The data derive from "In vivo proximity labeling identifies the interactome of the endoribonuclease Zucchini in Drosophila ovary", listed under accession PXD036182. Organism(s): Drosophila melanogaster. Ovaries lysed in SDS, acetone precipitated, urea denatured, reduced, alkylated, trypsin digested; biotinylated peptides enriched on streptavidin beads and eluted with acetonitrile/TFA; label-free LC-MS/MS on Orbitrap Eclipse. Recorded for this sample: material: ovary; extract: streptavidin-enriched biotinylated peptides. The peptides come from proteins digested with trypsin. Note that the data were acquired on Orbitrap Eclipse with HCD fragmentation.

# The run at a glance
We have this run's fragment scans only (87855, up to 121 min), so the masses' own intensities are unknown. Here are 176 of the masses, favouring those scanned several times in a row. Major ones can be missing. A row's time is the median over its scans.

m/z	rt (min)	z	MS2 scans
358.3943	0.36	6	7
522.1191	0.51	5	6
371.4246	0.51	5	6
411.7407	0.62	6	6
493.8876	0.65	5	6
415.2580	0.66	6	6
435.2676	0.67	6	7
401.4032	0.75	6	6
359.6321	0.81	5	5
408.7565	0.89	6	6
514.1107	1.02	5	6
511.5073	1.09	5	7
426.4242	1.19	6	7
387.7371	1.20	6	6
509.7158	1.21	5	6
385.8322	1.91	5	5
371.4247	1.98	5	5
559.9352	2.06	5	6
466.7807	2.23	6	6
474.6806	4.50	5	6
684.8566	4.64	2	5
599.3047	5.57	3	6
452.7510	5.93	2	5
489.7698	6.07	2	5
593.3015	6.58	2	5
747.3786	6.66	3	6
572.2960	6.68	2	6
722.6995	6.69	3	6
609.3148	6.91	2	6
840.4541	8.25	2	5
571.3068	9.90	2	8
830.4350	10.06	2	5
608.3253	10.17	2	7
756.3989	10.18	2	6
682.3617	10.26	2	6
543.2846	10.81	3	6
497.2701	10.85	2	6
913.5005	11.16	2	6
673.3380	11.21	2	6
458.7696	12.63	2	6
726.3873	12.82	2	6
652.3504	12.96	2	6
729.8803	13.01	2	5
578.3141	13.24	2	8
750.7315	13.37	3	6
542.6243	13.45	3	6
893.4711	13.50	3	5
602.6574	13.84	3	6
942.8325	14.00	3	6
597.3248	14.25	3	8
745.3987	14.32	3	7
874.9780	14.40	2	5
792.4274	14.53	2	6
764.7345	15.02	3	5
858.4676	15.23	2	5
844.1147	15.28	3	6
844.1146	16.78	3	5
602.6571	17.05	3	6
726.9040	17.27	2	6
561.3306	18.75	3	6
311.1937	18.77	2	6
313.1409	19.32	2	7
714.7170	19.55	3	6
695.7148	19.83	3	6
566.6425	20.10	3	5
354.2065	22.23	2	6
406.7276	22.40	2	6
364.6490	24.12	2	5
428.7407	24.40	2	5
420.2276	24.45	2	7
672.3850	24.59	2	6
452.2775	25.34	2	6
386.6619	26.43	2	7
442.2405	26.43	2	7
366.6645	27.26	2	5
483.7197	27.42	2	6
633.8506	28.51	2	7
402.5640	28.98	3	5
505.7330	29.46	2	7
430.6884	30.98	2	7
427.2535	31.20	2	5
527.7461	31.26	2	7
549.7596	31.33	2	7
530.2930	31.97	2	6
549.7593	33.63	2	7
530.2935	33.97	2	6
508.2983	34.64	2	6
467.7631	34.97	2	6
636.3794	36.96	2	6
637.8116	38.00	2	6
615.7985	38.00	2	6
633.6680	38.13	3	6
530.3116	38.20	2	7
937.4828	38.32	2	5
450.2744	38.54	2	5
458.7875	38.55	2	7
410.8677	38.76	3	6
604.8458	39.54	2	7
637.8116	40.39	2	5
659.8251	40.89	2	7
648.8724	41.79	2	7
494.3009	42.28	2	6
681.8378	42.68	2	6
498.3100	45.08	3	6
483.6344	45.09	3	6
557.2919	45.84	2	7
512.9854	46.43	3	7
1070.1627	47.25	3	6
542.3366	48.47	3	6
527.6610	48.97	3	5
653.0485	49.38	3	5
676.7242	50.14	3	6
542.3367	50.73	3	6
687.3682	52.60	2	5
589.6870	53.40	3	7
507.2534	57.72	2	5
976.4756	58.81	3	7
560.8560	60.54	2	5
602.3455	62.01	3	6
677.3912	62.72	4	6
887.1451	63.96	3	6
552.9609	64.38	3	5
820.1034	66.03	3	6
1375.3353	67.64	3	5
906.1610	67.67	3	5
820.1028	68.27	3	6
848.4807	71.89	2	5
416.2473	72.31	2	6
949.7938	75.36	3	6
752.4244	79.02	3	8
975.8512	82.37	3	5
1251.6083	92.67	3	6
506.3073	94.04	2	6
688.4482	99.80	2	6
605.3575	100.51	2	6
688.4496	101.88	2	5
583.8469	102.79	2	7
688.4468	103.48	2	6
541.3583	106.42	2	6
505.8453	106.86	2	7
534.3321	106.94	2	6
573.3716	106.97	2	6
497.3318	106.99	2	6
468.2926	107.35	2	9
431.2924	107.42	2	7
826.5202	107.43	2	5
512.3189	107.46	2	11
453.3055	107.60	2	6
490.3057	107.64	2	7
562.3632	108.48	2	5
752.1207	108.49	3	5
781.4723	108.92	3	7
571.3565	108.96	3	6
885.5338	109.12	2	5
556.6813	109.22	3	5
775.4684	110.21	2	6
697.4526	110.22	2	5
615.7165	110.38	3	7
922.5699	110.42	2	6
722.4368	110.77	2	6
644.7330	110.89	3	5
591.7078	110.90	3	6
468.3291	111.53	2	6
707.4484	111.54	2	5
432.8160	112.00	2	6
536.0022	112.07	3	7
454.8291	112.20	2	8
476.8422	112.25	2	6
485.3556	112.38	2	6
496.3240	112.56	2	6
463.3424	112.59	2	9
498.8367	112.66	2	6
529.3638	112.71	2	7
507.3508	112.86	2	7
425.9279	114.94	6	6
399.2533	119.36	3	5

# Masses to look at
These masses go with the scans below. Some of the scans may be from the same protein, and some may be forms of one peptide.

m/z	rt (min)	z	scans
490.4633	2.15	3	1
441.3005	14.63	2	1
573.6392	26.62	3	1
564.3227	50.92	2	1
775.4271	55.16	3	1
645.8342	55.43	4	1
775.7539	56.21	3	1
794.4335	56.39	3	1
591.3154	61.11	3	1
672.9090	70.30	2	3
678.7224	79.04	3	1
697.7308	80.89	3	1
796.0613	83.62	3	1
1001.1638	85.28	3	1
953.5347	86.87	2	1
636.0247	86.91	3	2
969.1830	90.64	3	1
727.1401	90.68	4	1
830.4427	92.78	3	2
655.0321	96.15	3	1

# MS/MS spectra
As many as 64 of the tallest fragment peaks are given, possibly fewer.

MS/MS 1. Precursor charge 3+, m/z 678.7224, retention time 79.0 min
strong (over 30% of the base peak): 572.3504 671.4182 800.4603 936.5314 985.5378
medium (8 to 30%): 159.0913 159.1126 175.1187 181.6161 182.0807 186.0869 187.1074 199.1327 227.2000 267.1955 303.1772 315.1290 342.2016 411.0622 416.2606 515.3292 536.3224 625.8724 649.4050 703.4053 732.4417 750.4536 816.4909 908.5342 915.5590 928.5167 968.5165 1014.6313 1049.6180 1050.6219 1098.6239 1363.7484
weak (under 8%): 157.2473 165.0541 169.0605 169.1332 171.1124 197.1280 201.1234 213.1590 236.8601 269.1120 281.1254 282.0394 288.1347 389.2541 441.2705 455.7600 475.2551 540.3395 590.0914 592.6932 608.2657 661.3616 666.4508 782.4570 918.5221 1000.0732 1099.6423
Top hit: KFIFLTWIGQEVGVIQR
Certainty: confident, 99%
From: Coactosin-like protein (CG6891, Q8MQZ6)
Annotation:
159.0913  W immonium
171.1124  int. IG
175.1187  y1
186.0869  int. GQ
213.1590  int. VI
288.1347  int. TW
303.1772  y2
315.1290  int. GQE
389.2541  b3
416.2606  y3
455.7600  y8-18^2
515.3292  y4
536.3224  b4
572.3504  y5
649.4050  b5
671.4182  y6
732.4417  b6-18
750.4536  b6
782.4570  y7-18
800.4603  y7
908.5342  a7
918.5221  b7-18
928.5167  y8
936.5314  b7
968.5165  y9-17
985.5378  y9
1049.6180  b8
1050.6219  b8 iso1
1098.6239  y10
1363.7484  b11

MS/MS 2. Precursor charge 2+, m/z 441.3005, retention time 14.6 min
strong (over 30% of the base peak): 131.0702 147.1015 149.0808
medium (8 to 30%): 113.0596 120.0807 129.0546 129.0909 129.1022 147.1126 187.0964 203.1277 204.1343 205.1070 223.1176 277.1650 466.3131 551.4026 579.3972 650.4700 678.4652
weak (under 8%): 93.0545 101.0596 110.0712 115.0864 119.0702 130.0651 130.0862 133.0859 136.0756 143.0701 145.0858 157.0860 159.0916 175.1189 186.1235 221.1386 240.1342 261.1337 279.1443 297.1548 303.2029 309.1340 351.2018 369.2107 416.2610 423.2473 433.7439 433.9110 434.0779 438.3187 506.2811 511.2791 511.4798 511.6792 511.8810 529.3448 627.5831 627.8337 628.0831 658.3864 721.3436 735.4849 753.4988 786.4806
Top hit: RPLVIVGK
Certainty: fairly confident, 90%
From: 2-hydroxyacyl-CoA lyase (Hacl, Q7K3B7)
Annotation:
129.1022  y1-18
130.0862  y1-17
147.1126  y1
186.1235  y2-18
204.1343  y2
303.2029  y3
438.3187  a4
466.3131  b4
551.4026  a5
579.3972  b5
650.4700  a6
678.4652  b6
735.4849  b7

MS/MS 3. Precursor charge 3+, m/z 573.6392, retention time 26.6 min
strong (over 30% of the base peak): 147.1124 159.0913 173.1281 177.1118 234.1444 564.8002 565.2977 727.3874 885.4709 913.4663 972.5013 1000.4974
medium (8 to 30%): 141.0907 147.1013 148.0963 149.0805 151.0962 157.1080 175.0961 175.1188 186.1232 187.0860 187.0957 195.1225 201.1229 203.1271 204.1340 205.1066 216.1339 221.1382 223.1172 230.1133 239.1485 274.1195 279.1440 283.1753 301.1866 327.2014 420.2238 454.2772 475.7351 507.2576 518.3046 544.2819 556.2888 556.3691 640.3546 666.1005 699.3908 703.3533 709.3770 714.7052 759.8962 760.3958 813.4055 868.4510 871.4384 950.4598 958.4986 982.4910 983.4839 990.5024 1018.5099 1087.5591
Top hit: SLIADGLVHGIHQAC[Carbamidomethyl]K
Certainty: fairly confident, 90%
From: Small ribosomal subunit protein eS12 (RpS12, P80455)
Annotation:
147.1124  y1
173.1281  a2
201.1229  b2
475.7351  y8^2
703.3533  y13^2
759.8962  y14^2
760.3958  y14^2 iso1
813.4055  y7
950.4598  y8
Probably mixed in: RPLSWSWSK (2+), giving y2 234.1444, y3 420.2238, b4 454.2772, y4 507.2576, b5 640.3546, b6 727.3874, b7 913.4663, y8 990.5024, b8 1000.4974

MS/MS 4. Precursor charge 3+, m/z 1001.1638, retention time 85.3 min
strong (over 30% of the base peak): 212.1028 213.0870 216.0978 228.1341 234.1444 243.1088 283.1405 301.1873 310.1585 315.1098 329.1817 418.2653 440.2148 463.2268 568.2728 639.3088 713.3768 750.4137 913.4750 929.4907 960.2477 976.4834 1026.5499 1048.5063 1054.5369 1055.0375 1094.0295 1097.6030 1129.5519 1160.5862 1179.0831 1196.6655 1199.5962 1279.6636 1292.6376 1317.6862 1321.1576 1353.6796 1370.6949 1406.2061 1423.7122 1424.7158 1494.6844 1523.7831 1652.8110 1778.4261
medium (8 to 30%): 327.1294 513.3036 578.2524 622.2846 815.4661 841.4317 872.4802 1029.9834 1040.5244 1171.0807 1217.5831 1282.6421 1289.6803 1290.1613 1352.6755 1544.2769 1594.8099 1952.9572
Top hit: LDAGTFGTMGVGPGFAVAAALFC[Carbamidomethyl]RDFAPGK
Certainty: tentative, 60%
Not ruled out: something else [tentative, 40%]
From: 2-hydroxyacyl-CoA lyase (Hacl, Q7K3B7), if the peptide is right
Annotation:
301.1873  y3
440.2148  b5-18
976.4834  y19^2
1054.5369  y21^2
1055.0375  y21^2 iso1
1352.6755  y12
1353.6796  y12 iso1
1423.7122  y13
1424.7158  y13 iso1

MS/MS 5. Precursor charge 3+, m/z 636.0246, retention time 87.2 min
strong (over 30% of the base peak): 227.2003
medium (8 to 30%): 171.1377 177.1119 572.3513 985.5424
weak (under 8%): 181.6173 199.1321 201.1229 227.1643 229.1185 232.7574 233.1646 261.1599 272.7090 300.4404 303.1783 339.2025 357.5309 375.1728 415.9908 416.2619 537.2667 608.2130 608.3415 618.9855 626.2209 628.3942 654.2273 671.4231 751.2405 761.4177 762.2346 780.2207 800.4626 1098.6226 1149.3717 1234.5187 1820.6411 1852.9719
Relative to scan 1, the neutral mass is about 128.09 Da lighter. Shared peaks include that scan's y2, y3, y5, y6, y7, y9 and y10. Moved by the same mass: scan 1's b3 to 261.1599 (b2 here).
Top hit: FIFLTWIGQEVGVIQR
Certainty: confident, 99%
From: Coactosin-like protein (CG6891, Q8MQZ6)
Annotation:
233.1646  a2
261.1599  b2
303.1783  y2
416.2619  y3
572.3513  y5
671.4231  y6
800.4626  y7
985.5424  y9
1098.6226  y10

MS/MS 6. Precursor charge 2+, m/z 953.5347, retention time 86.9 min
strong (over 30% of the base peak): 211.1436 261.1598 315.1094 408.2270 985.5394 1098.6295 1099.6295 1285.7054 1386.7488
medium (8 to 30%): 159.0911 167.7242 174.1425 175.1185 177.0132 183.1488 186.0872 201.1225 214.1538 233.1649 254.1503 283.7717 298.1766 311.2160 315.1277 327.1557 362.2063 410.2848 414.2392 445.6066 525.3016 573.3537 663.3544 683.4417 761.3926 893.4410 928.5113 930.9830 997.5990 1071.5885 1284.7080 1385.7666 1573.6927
The same neutral mass as scan 5, at another charge and at about the same time. Recurring here: that scan's b2, y9 and y10.
Top hit: FIFLTWIGQEVGVIQR
Certainty: confident, 99%
From: Coactosin-like protein (CG6891, Q8MQZ6)
Annotation:
159.0911  W immonium
175.1185  y1
233.1649  a2
261.1598  b2
315.1277  int. GQE
362.2063  int. FLT
408.2270  b3
928.5113  y8
985.5394  y9
1098.6295  y10
1099.6295  y10 iso1
1284.7080  y11
1385.7666  y12

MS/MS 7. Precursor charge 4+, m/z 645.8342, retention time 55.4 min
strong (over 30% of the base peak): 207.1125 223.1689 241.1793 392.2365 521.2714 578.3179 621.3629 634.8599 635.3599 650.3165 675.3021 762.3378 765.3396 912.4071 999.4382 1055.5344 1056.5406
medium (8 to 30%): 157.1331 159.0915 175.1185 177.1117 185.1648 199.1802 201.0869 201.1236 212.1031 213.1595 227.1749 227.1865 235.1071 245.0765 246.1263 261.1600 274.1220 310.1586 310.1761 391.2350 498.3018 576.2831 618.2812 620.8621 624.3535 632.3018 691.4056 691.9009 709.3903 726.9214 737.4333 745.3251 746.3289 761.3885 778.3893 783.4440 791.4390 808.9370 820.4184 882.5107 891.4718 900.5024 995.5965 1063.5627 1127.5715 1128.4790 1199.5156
Top hit: ALDKRQAVLC[Carbamidomethyl]ILAESFDEPNYK
Certainty: confident, 99%
From: Small ribosomal subunit protein eS12 (RpS12, P80455)
Annotation:
157.1331  a2
310.1761  y2
498.3018  b9^2
521.2714  y4
578.3179  b10^2
632.3018  y5-18
634.8599  b11^2
635.3599  b11^2 iso1
650.3165  y5
691.4056  b12^2
691.9009  b12^2 iso1
726.9214  b13^2
765.3396  y6
783.4440  b7
791.4390  b14^2
882.5107  b8
912.4071  y7
995.5965  b9
999.4382  y8
1127.5715  b20-17^2
1128.4790  y9
1199.5156  y10

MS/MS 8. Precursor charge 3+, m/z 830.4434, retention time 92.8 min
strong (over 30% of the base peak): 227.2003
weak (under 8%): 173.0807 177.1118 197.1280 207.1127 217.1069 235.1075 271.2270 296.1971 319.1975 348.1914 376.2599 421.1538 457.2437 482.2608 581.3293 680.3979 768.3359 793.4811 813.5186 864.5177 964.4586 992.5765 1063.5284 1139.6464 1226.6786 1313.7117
Top hit: SFIC[Carbamidomethyl]PYPVVLSSFQALVVYTAK
Certainty: confident, 99%
From: Protein tudor (tud, P25823)
Annotation:
207.1127  a2
235.1075  b2
296.1971  int. PVV
319.1975  y3
348.1914  b3
421.1538  int. C[Carbamidomethyl]PY
457.2437  int. PYPV
482.2608  y4
581.3293  y5
680.3979  y6
768.3359  b6
793.4811  y7
864.5177  y8
964.4586  b8
992.5765  y9
1063.5284  b9
1139.6464  y10
1226.6786  y11
1313.7117  y12

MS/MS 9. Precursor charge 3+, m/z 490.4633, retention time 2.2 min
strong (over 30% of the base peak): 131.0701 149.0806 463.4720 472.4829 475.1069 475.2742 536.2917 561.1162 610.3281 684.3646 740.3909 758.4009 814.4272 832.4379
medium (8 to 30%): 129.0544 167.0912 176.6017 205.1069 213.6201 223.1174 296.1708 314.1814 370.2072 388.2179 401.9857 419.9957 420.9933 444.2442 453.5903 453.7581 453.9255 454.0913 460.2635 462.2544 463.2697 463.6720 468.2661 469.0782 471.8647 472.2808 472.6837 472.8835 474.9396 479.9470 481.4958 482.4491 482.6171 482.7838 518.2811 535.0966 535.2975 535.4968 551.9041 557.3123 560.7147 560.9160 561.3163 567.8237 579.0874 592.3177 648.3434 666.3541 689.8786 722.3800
Top hit: unassigned

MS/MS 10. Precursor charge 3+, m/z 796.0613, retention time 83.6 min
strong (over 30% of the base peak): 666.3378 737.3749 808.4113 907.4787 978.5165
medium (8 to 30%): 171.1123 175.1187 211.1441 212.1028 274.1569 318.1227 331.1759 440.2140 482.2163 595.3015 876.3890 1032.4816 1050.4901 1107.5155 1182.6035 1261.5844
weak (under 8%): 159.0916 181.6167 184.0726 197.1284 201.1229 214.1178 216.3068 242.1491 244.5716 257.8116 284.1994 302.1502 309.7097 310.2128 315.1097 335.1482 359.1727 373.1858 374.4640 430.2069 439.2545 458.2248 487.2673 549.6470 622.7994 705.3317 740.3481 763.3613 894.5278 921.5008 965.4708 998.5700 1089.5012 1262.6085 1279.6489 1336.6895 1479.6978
Top hit: LDAGTFGTMGVGPGFAVAAALFC[Carbamidomethyl]R
Certainty: confident, 99%
From: 2-hydroxyacyl-CoA lyase (Hacl, Q7K3B7)
Annotation:
171.1123  int. AV
175.1187  y1
201.1229  a2
212.1028  int. GPG
214.1178  int. GVG
242.1491  int. AVA
302.1502  int. PGF
318.1227  y2-17
335.1482  y2
359.1727  int. GPGF
373.1858  int. PGFA
440.2140  b5-18
458.2248  b5
482.2163  y3
595.3015  y4
666.3378  y5
737.3749  y6
763.3613  b8
808.4113  y7
876.3890  b9-18
907.4787  y8
978.5165  y9
1032.4816  b11-18
1050.4901  b11
1089.5012  b12-18
1107.5155  b12
1182.6035  y11
1261.5844  b14
1279.6489  y12
1336.6895  y13
1479.6978  b16

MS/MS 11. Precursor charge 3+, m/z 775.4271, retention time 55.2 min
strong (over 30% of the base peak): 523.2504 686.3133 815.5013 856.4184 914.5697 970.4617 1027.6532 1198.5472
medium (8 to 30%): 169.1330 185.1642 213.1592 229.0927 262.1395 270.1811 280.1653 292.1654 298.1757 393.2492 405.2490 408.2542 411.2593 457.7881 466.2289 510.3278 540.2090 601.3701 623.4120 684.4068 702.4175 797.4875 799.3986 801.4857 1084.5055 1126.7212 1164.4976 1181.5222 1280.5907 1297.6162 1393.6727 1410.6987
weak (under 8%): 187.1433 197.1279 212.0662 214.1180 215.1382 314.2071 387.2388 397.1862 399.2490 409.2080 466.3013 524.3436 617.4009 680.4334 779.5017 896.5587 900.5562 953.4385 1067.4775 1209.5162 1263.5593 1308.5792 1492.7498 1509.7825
Top hit: YKLPVTIVIVNNNGIYGGFDK
Certainty: confident, 99%
From: 2-hydroxyacyl-CoA lyase (Hacl, Q7K3B7)
Annotation:
169.1330  int. PV-28
185.1642  int. IV-28
187.1433  int. TI-28
197.1279  int. PV
213.1592  int. IV
214.1180  int. VN
215.1382  int. TI
229.0927  int. NN
262.1395  y2
280.1653  int. PVT-18
292.1654  b2
298.1757  int. PVT
314.2071  int. VTI
387.2388  b3-18
399.2490  b7-18^2
405.2490  b3
408.2542  b7^2
409.2080  y3
411.2593  int. LPVT
457.7881  b8^2
466.2289  y4
510.3278  int. PVTIV
523.2504  y5
601.3701  b5
623.4120  int. PVTIVI
684.4068  b6-18
686.3133  y6
702.4175  b6
797.4875  b7-18
799.3986  y7
815.5013  b7
856.4184  y8
896.5587  b8-18
914.5697  b8
953.4385  y9-17
970.4617  y9
1027.6532  b9
1067.4775  y10-17
1084.5055  y10
1126.7212  b10
1181.5222  y11-17
1198.5472  y11
1280.5907  y12-17
1297.6162  y12
1393.6727  y13-17
1410.6987  y13
1492.7498  y14-17

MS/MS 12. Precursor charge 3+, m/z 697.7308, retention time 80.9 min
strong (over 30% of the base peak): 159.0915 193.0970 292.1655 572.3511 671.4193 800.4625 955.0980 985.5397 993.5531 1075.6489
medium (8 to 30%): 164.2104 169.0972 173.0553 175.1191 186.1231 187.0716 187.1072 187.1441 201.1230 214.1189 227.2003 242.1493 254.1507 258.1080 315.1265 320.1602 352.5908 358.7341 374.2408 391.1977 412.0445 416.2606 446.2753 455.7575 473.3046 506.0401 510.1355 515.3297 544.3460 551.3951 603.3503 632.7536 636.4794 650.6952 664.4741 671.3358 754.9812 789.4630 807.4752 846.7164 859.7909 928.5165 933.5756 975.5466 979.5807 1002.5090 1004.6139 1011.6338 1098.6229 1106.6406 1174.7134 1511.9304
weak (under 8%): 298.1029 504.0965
Against scan 1, this peptide measures about 57.03 Da heavier. The peaks in common include that scan's y3, y4, y5, y6, y7, y8, y9 and y10. Shifted by that mass: scan 1's b3 to 446.2753, b6 to 807.4752, b7 to 993.5531, b8 to 1106.6406.
Top hit: K[Carbamidomethyl]FIFLTWIGQEVGVIQR
Certainty: tentative, 55%
Not ruled out: [Carbamidomethyl]-KFIFLTWIGQEVGVIQR [doubtful, 35%]
Localization is not certain.
From: Coactosin-like protein (CG6891, Q8MQZ6)
Annotation under the best match:
159.0915  W immonium
175.1191  y1
374.2408  int. IFL
416.2606  y3
446.2753  b3
455.7575  y8-18^2
515.3297  y4
572.3511  y5
671.4193  y6
789.4630  b6-18
800.4625  y7
807.4752  b6
928.5165  y8
975.5466  b7-18
985.5397  y9
993.5531  b7
1098.6229  y10
1106.6406  b8

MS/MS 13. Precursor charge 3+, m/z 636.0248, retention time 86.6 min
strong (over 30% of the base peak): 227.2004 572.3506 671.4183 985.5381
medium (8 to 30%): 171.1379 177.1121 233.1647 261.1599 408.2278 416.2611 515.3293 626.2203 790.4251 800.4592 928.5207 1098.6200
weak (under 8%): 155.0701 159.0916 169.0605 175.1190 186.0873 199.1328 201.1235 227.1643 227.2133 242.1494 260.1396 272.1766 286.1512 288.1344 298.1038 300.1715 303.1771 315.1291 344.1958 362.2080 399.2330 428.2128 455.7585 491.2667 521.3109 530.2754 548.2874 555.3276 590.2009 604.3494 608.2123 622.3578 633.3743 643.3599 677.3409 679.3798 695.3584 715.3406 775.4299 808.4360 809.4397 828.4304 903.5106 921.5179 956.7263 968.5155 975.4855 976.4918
Same precursor as scan 5. Recurring here: that scan's b2, y2, y3, y5, y6, y7, y9 and y10.
Top hit: FIFLTWIGQEVGVIQR
Certainty: confident, 99%
From: Coactosin-like protein (CG6891, Q8MQZ6)
Annotation:
159.0916  W immonium
175.1190  y1
186.0873  int. GQ
233.1647  a2
242.1494  int. IQ
260.1396  int. TW-28
261.1599  b2
272.1766  int. WI-28
286.1512  y2-17
288.1344  int. TW
300.1715  int. WI
303.1771  y2
315.1291  int. GQE
344.1958  int. FLT-18
362.2080  int. FLT
399.2330  y3-17
408.2278  b3
416.2611  y3
428.2128  int. IGQE
455.7585  y8-18^2
515.3293  y4
521.3109  b4
548.2874  int. FLTW
555.3276  y5-17
572.3506  y5
604.3494  b5-18
622.3578  b5
671.4183  y6
790.4251  b6-18
800.4592  y7
808.4360  b6
809.4397  b6 iso1
903.5106  b7-18
921.5179  b7
928.5207  y8
968.5155  y9-17
985.5381  y9
1098.6200  y10

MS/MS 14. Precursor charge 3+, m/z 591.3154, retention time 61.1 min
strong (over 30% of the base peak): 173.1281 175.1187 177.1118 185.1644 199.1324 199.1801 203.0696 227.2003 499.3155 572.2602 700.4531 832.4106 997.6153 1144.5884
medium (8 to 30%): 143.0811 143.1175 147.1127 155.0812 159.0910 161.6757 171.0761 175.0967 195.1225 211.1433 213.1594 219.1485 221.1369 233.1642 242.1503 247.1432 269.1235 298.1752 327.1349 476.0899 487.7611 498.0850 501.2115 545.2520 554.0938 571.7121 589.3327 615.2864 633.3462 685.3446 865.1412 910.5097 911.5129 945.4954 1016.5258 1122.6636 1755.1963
Top hit: IVPGNFGAALFLEMHR
Certainty: confident, 99%
From: GM13341p (Dmel\CG2100, Q9VNH2)
Annotation:
175.1187  y1
185.1644  a2
213.1594  b2
269.1235  int. PGN
572.2602  y4
685.3446  y5
832.4106  y6
945.4954  y7
1016.5258  y8
1144.5884  y10

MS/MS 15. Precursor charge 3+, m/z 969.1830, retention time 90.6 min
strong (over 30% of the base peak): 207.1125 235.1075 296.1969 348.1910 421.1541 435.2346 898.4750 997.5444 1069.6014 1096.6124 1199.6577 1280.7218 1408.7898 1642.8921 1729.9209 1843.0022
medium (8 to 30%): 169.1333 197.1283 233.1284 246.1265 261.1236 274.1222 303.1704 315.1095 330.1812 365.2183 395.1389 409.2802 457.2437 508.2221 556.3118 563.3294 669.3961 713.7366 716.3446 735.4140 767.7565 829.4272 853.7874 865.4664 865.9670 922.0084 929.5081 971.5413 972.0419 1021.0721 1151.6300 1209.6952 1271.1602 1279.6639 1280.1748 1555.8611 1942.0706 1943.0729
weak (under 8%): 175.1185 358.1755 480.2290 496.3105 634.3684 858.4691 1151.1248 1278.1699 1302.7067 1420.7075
Against scan 8, the neutral mass is about 416.22 Da heavier. Shared peaks include scan 8's b2 and b3. Moved by the same mass: scan 8's y3 to 735.4140 (y6 here), y4 to 898.4750 (y7 here), y5 to 997.5444 (y8 here), y6 to 1096.6124 (y9 here), y7 to 1209.6952 (y10 here).
Top hit: SFIC[Carbamidomethyl]PYPVVLSSFQALVVYTAKPYR
Certainty: confident, 99%
From: Protein tudor (tud, P25823)
Annotation:
169.1333  int. PV-28
175.1185  y1
197.1283  int. PV
207.1125  a2
233.1284  int. PY-28
235.1075  b2
246.1265  int. IC[Carbamidomethyl]-28
261.1236  int. PY
274.1222  int. IC[Carbamidomethyl]
296.1969  int. PVV
330.1812  b3-18
348.1910  b3
358.1755  int. PYP
409.2802  int. PVVL
421.1541  int. C[Carbamidomethyl]PY
435.2346  y3
457.2437  int. PYPV
480.2290  a4
496.3105  int. PVVLS
508.2221  b4
556.3118  int. PYPVV
563.3294  y4
634.3684  y5
669.3961  int. PYPVVL
735.4140  y6
865.4664  y15^2
865.9670  y15^2 iso1
898.4750  y7
922.0084  y16^2
971.5413  y17^2
972.0419  y17^2 iso1
997.5444  y8
1021.0721  y18^2
1069.6014  y19^2
1096.6124  y9
1151.1248  y20^2
1151.6300  y20^2 iso1
1199.6577  y21^2
1209.6952  y10
1271.1602  y22-17^2
1279.6639  y22^2
1280.1748  y22^2 iso1
1280.7218  y11
1408.7898  y12
1555.8611  y13
1642.8921  y14
1729.9209  y15
1843.0022  y16
1942.0706  y17
1943.0729  y17 iso1

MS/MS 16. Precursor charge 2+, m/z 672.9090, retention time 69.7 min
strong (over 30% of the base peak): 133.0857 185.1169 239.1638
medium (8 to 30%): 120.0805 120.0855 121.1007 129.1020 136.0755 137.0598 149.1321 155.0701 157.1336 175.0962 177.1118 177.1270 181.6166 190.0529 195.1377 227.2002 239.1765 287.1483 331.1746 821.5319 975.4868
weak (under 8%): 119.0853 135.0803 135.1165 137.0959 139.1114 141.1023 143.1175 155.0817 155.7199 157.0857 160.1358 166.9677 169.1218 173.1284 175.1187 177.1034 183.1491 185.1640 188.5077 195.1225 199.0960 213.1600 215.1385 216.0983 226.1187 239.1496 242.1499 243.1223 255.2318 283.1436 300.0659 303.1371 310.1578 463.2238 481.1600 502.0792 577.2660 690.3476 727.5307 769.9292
Top hit: unassigned

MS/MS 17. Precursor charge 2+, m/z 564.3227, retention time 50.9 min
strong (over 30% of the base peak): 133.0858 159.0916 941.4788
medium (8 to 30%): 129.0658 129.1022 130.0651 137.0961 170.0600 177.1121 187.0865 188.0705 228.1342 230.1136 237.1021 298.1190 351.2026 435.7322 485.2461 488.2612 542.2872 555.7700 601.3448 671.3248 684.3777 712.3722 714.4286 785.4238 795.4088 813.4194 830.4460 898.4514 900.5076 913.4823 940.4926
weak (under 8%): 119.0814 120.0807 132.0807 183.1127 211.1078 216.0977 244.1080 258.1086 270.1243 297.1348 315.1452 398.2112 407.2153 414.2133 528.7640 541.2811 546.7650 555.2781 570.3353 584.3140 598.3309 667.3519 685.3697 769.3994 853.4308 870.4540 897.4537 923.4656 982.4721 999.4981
Top hit: LNWILHFGK
Certainty: confident, 99%
From: 2-hydroxyacyl-CoA lyase (Hacl, Q7K3B7)
Annotation:
120.0807  F immonium
129.1022  y1-18
159.0916  W immonium
211.1078  b2-17
228.1342  b2
351.2026  y3
414.2133  b3
488.2612  y4
584.3140  y5-17
601.3448  y5
714.4286  y6
900.5076  y7

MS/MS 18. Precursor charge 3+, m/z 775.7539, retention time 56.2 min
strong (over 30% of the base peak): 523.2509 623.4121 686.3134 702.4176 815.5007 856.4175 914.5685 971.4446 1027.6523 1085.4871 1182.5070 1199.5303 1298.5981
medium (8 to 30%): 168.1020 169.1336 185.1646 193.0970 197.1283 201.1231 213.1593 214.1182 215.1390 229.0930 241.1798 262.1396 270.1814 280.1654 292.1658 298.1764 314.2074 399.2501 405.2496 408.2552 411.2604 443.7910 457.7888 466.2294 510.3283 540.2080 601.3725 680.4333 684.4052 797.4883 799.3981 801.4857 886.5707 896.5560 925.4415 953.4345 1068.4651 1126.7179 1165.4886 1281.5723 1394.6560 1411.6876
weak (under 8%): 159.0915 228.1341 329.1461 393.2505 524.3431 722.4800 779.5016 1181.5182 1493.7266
Compared with scan 11, the neutral mass is about 0.98 Da heavier. Shared peaks include scan 11's b9, b10, y2, y4, y5, y6, y7 and y8. Moved by the same mass: that scan's y9 to 971.4446, y10 to 1085.4871, y11 to 1199.5303, y12 to 1298.5981, y13 to 1411.6876.
Top hit: YKLPVTIVIVNNN[Deamidated]GIYGGFDK
Certainty: confident, 99%
From: 2-hydroxyacyl-CoA lyase (Hacl, Q7K3B7)
Annotation:
169.1336  int. PV-28
185.1646  int. IV-28
197.1283  int. PV
201.1231  int. VT
213.1593  int. IV
214.1182  int. VN
215.1390  int. TI
229.0930  int. NN
262.1396  y2
280.1654  int. PVT-18
292.1658  b2
298.1764  int. PVT
314.2074  int. VTI
399.2501  b7-18^2
405.2496  b3
408.2552  b7^2
411.2604  int. LPVT
457.7888  b8^2
466.2294  y4
510.3283  int. PVTIV
523.2509  y5
601.3725  b5
623.4121  int. PVTIVI
684.4052  b6-18
686.3134  y6
702.4176  b6
797.4883  b7-18
799.3981  y7
815.5007  b7
856.4175  y8
886.5707  a8
896.5560  b8-18
914.5685  b8
953.4345  y9-18
971.4446  y9
1027.6523  b9
1068.4651  y10-17
1085.4871  y10
1126.7179  b10
1181.5182  y11-18
1182.5070  y11-17
1199.5303  y11
1281.5723  y12-17
1298.5981  y12
1394.6560  y13-17
1411.6876  y13
1493.7266  y14-17

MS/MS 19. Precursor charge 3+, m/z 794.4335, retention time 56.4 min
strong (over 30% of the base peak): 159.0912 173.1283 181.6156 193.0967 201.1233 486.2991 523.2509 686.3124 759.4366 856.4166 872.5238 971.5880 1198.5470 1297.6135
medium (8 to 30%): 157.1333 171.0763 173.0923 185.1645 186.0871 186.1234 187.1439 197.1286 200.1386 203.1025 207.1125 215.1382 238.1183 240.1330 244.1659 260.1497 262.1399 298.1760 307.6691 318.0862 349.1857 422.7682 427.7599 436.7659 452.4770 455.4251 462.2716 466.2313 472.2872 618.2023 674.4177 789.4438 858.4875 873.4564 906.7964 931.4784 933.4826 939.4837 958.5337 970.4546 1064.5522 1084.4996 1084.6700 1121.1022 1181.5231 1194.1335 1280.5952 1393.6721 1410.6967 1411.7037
Top hit: YK[Carbamidomethyl]LPVTIVIVNNNGIYGGFDK
Certainty: tentative, 45%
Not ruled out: [Carbamidomethyl]-YKLPVTIVIVNNNGIYGGFDK [doubtful, 25%]; something else [doubtful, 30%]
Localization is not certain.
From: 2-hydroxyacyl-CoA lyase (Hacl, Q7K3B7), if the peptide is right
Annotation under the best match:
173.1283  int. VT-28
187.1439  int. TI-28
197.1286  int. PV
201.1233  int. VT
215.1382  int. TI
262.1399  y2
298.1760  int. PVT
349.1857  b2
427.7599  b7-18^2
436.7659  b7^2
462.2716  b3
466.2313  y4
486.2991  b8^2
523.2509  y5
686.3124  y6
759.4366  b6
856.4166  y8
872.5238  b7
958.5337  b17^2
970.4546  y9
971.5880  b8
1084.4996  y10
1084.6700  b9
1181.5231  y11-17
1198.5470  y11
1280.5952  y12-17
1297.6135  y12
1393.6721  y13-17
1410.6967  y13
1411.7037  y13 iso1

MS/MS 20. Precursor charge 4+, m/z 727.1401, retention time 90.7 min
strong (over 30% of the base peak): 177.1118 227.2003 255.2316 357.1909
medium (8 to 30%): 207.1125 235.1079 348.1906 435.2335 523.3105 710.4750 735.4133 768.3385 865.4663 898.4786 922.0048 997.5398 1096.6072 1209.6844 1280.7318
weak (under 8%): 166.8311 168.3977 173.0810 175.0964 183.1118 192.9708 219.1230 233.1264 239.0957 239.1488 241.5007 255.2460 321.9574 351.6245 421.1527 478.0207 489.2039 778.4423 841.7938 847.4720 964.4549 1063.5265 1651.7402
Same neutral mass as scan 15, at another charge and at about the same time. Shared peaks include scan 15's y6, y7, y8, y9, y10, y11, y15^2 and y16^2.
Top hit: SFIC[Carbamidomethyl]PYPVVLSSFQALVVYTAKPYR
Certainty: confident, 99%
From: Protein tudor (tud, P25823)
Annotation:
207.1125  a2
235.1079  b2
348.1906  b3
421.1527  int. C[Carbamidomethyl]PY
435.2335  y3
735.4133  y6
768.3385  b6
778.4423  y13^2
865.4663  y15^2
898.4786  y7
922.0048  y16^2
964.4549  b8
997.5398  y8
1063.5265  b9
1096.6072  y9
1209.6844  y10
1280.7318  y11

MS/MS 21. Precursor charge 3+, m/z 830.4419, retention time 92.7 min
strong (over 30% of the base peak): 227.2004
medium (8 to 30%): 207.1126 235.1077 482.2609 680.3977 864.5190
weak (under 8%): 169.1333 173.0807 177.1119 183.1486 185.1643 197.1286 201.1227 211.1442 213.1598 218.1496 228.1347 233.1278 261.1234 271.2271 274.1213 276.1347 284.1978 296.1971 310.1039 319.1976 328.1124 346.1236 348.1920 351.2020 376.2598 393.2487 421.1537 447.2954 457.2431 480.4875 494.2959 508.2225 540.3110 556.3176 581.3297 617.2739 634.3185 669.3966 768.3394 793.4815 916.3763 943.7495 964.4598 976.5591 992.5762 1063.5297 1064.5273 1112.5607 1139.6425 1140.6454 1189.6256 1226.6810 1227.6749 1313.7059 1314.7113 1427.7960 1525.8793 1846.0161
Same precursor as scan 8 and at about the same time. The peaks in common include scan 8's y5, y6, y7, y8, y9, y10, y11 and y12.
Top hit: SFIC[Carbamidomethyl]PYPVVLSSFQALVVYTAK
Certainty: confident, 99%
From: Protein tudor (tud, P25823)
Annotation:
201.1227  y2-17
207.1126  a2
218.1496  y2
235.1077  b2
284.1978  int. ALV
296.1971  int. PVV
319.1976  y3
348.1920  b3
421.1537  int. C[Carbamidomethyl]PY
457.2431  int. PYPV
482.2609  y4
508.2225  b4
581.3297  y5
669.3966  int. PYPVVL
680.3977  y6
768.3394  b6
793.4815  y7
864.5190  y8
964.4598  b8
992.5762  y9
1063.5297  b9
1064.5273  b9 iso1
1139.6425  y10
1140.6454  y10 iso1
1226.6810  y11
1227.6749  y11 iso1
1313.7059  y12

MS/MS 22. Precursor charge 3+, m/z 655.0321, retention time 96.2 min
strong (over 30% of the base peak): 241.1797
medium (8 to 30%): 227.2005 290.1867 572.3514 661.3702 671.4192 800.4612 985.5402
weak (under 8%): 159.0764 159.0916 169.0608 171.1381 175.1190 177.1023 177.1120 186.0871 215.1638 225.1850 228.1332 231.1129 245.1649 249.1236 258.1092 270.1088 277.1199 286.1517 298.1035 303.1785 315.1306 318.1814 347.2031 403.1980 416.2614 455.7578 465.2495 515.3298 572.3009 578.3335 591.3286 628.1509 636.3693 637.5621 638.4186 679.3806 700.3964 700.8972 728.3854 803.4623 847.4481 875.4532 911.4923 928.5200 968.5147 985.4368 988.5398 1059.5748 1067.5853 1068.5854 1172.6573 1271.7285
Relative to scan 6, this peptide measures about 57.02 Da heavier. The peaks in common include that scan's y1, y8 and y9. Shifted by that mass: that scan's b2 to 318.1814, b3 to 465.2495.
Top hit: [Carbamidomethyl]-FIFLTWIGQEVGVIQR
Certainty: leaning, 75%
Not ruled out: something else [doubtful, 25%]
From: Coactosin-like protein (CG6891, Q8MQZ6), if the peptide is right
Annotation:
159.0916  W immonium
175.1190  y1
177.1023  a1
286.1517  y2-17
290.1867  a2
303.1785  y2
315.1306  int. GQE
318.1814  b2
416.2614  y3
455.7578  y8-18^2
465.2495  b3
515.3298  y4
572.3514  y5
578.3335  b4
661.3702  b5-18
671.4192  y6
679.3806  b5
800.4612  y7
847.4481  b6-18
911.4923  y8-17
928.5200  y8
968.5147  y9-17
985.5402  y9

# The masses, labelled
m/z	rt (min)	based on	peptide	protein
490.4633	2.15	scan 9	unknown	-
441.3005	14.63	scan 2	RPLVIVGK	Hacl
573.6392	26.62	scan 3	SLIADGLVHGIHQAC[Carbamidomethyl]K	RpS12
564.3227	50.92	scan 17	LNWILHFGK	Hacl
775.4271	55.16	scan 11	YKLPVTIVIVNNNGIYGGFDK	Hacl
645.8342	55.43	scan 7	ALDKRQAVLC[Carbamidomethyl]ILAESFDEPNYK	RpS12
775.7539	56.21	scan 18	YKLPVTIVIVNNN[Deamidated]GIYGGFDK	Hacl
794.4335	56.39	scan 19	YK[Carbamidomethyl]LPVTIVIVNNNGIYGGFDK (only a guess)	Hacl, if the peptide is right
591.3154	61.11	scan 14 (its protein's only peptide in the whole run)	IVPGNFGAALFLEMHR	GM13341p (Q9VNH2) (rests on one peptide)
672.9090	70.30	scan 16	unknown	-
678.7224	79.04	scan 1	KFIFLTWIGQEVGVIQR	Coactosin-like protein (Q8MQZ6)
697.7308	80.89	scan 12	K[Carbamidomethyl]FIFLTWIGQEVGVIQR (site uncertain)	Coactosin-like protein (Q8MQZ6)
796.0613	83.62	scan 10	LDAGTFGTMGVGPGFAVAAALFC[Carbamidomethyl]R	Hacl
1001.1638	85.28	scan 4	LDAGTFGTMGVGPGFAVAAALFC[Carbamidomethyl]RDFAPGK (uncertain)	Hacl, if the peptide is right
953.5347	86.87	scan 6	FIFLTWIGQEVGVIQR	Coactosin-like protein (Q8MQZ6)
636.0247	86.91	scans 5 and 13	FIFLTWIGQEVGVIQR	Coactosin-like protein (Q8MQZ6)
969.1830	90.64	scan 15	SFIC[Carbamidomethyl]PYPVVLSSFQALVVYTAKPYR	tud
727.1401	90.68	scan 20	SFIC[Carbamidomethyl]PYPVVLSSFQALVVYTAKPYR	tud
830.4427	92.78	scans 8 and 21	SFIC[Carbamidomethyl]PYPVVLSSFQALVVYTAK	tud
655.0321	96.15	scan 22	[Carbamidomethyl]-FIFLTWIGQEVGVIQR (uncertain)	Coactosin-like protein (Q8MQZ6), if the peptide is right

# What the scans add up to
- Scans 1, 5, 6, 12 and 13: 2 peptides of Coactosin-like protein (CG6891, Q8MQZ6). These scans cover residues 200-216 of its 269 residues. Scan 22 may belong here too.
- Scans 2, 10, 11, 17 and 18: 4 peptides of 2-hydroxyacyl-CoA lyase (Hacl, Q7K3B7). These scans cover residues 205-212, 273-281, 408-431 and 461-481 of its 568 residues. Scans 4 and 19 may belong here too.
- Scans 3 and 7: 2 peptides of Small ribosomal subunit protein eS12 (RpS12, P80455). These scans cover residues 32-69 of its 139 residues.
- Scans 8, 15, 20 and 21: 2 peptides of Protein tudor (tud, P25823). These scans cover residues 1299-1323 of its 2515 residues.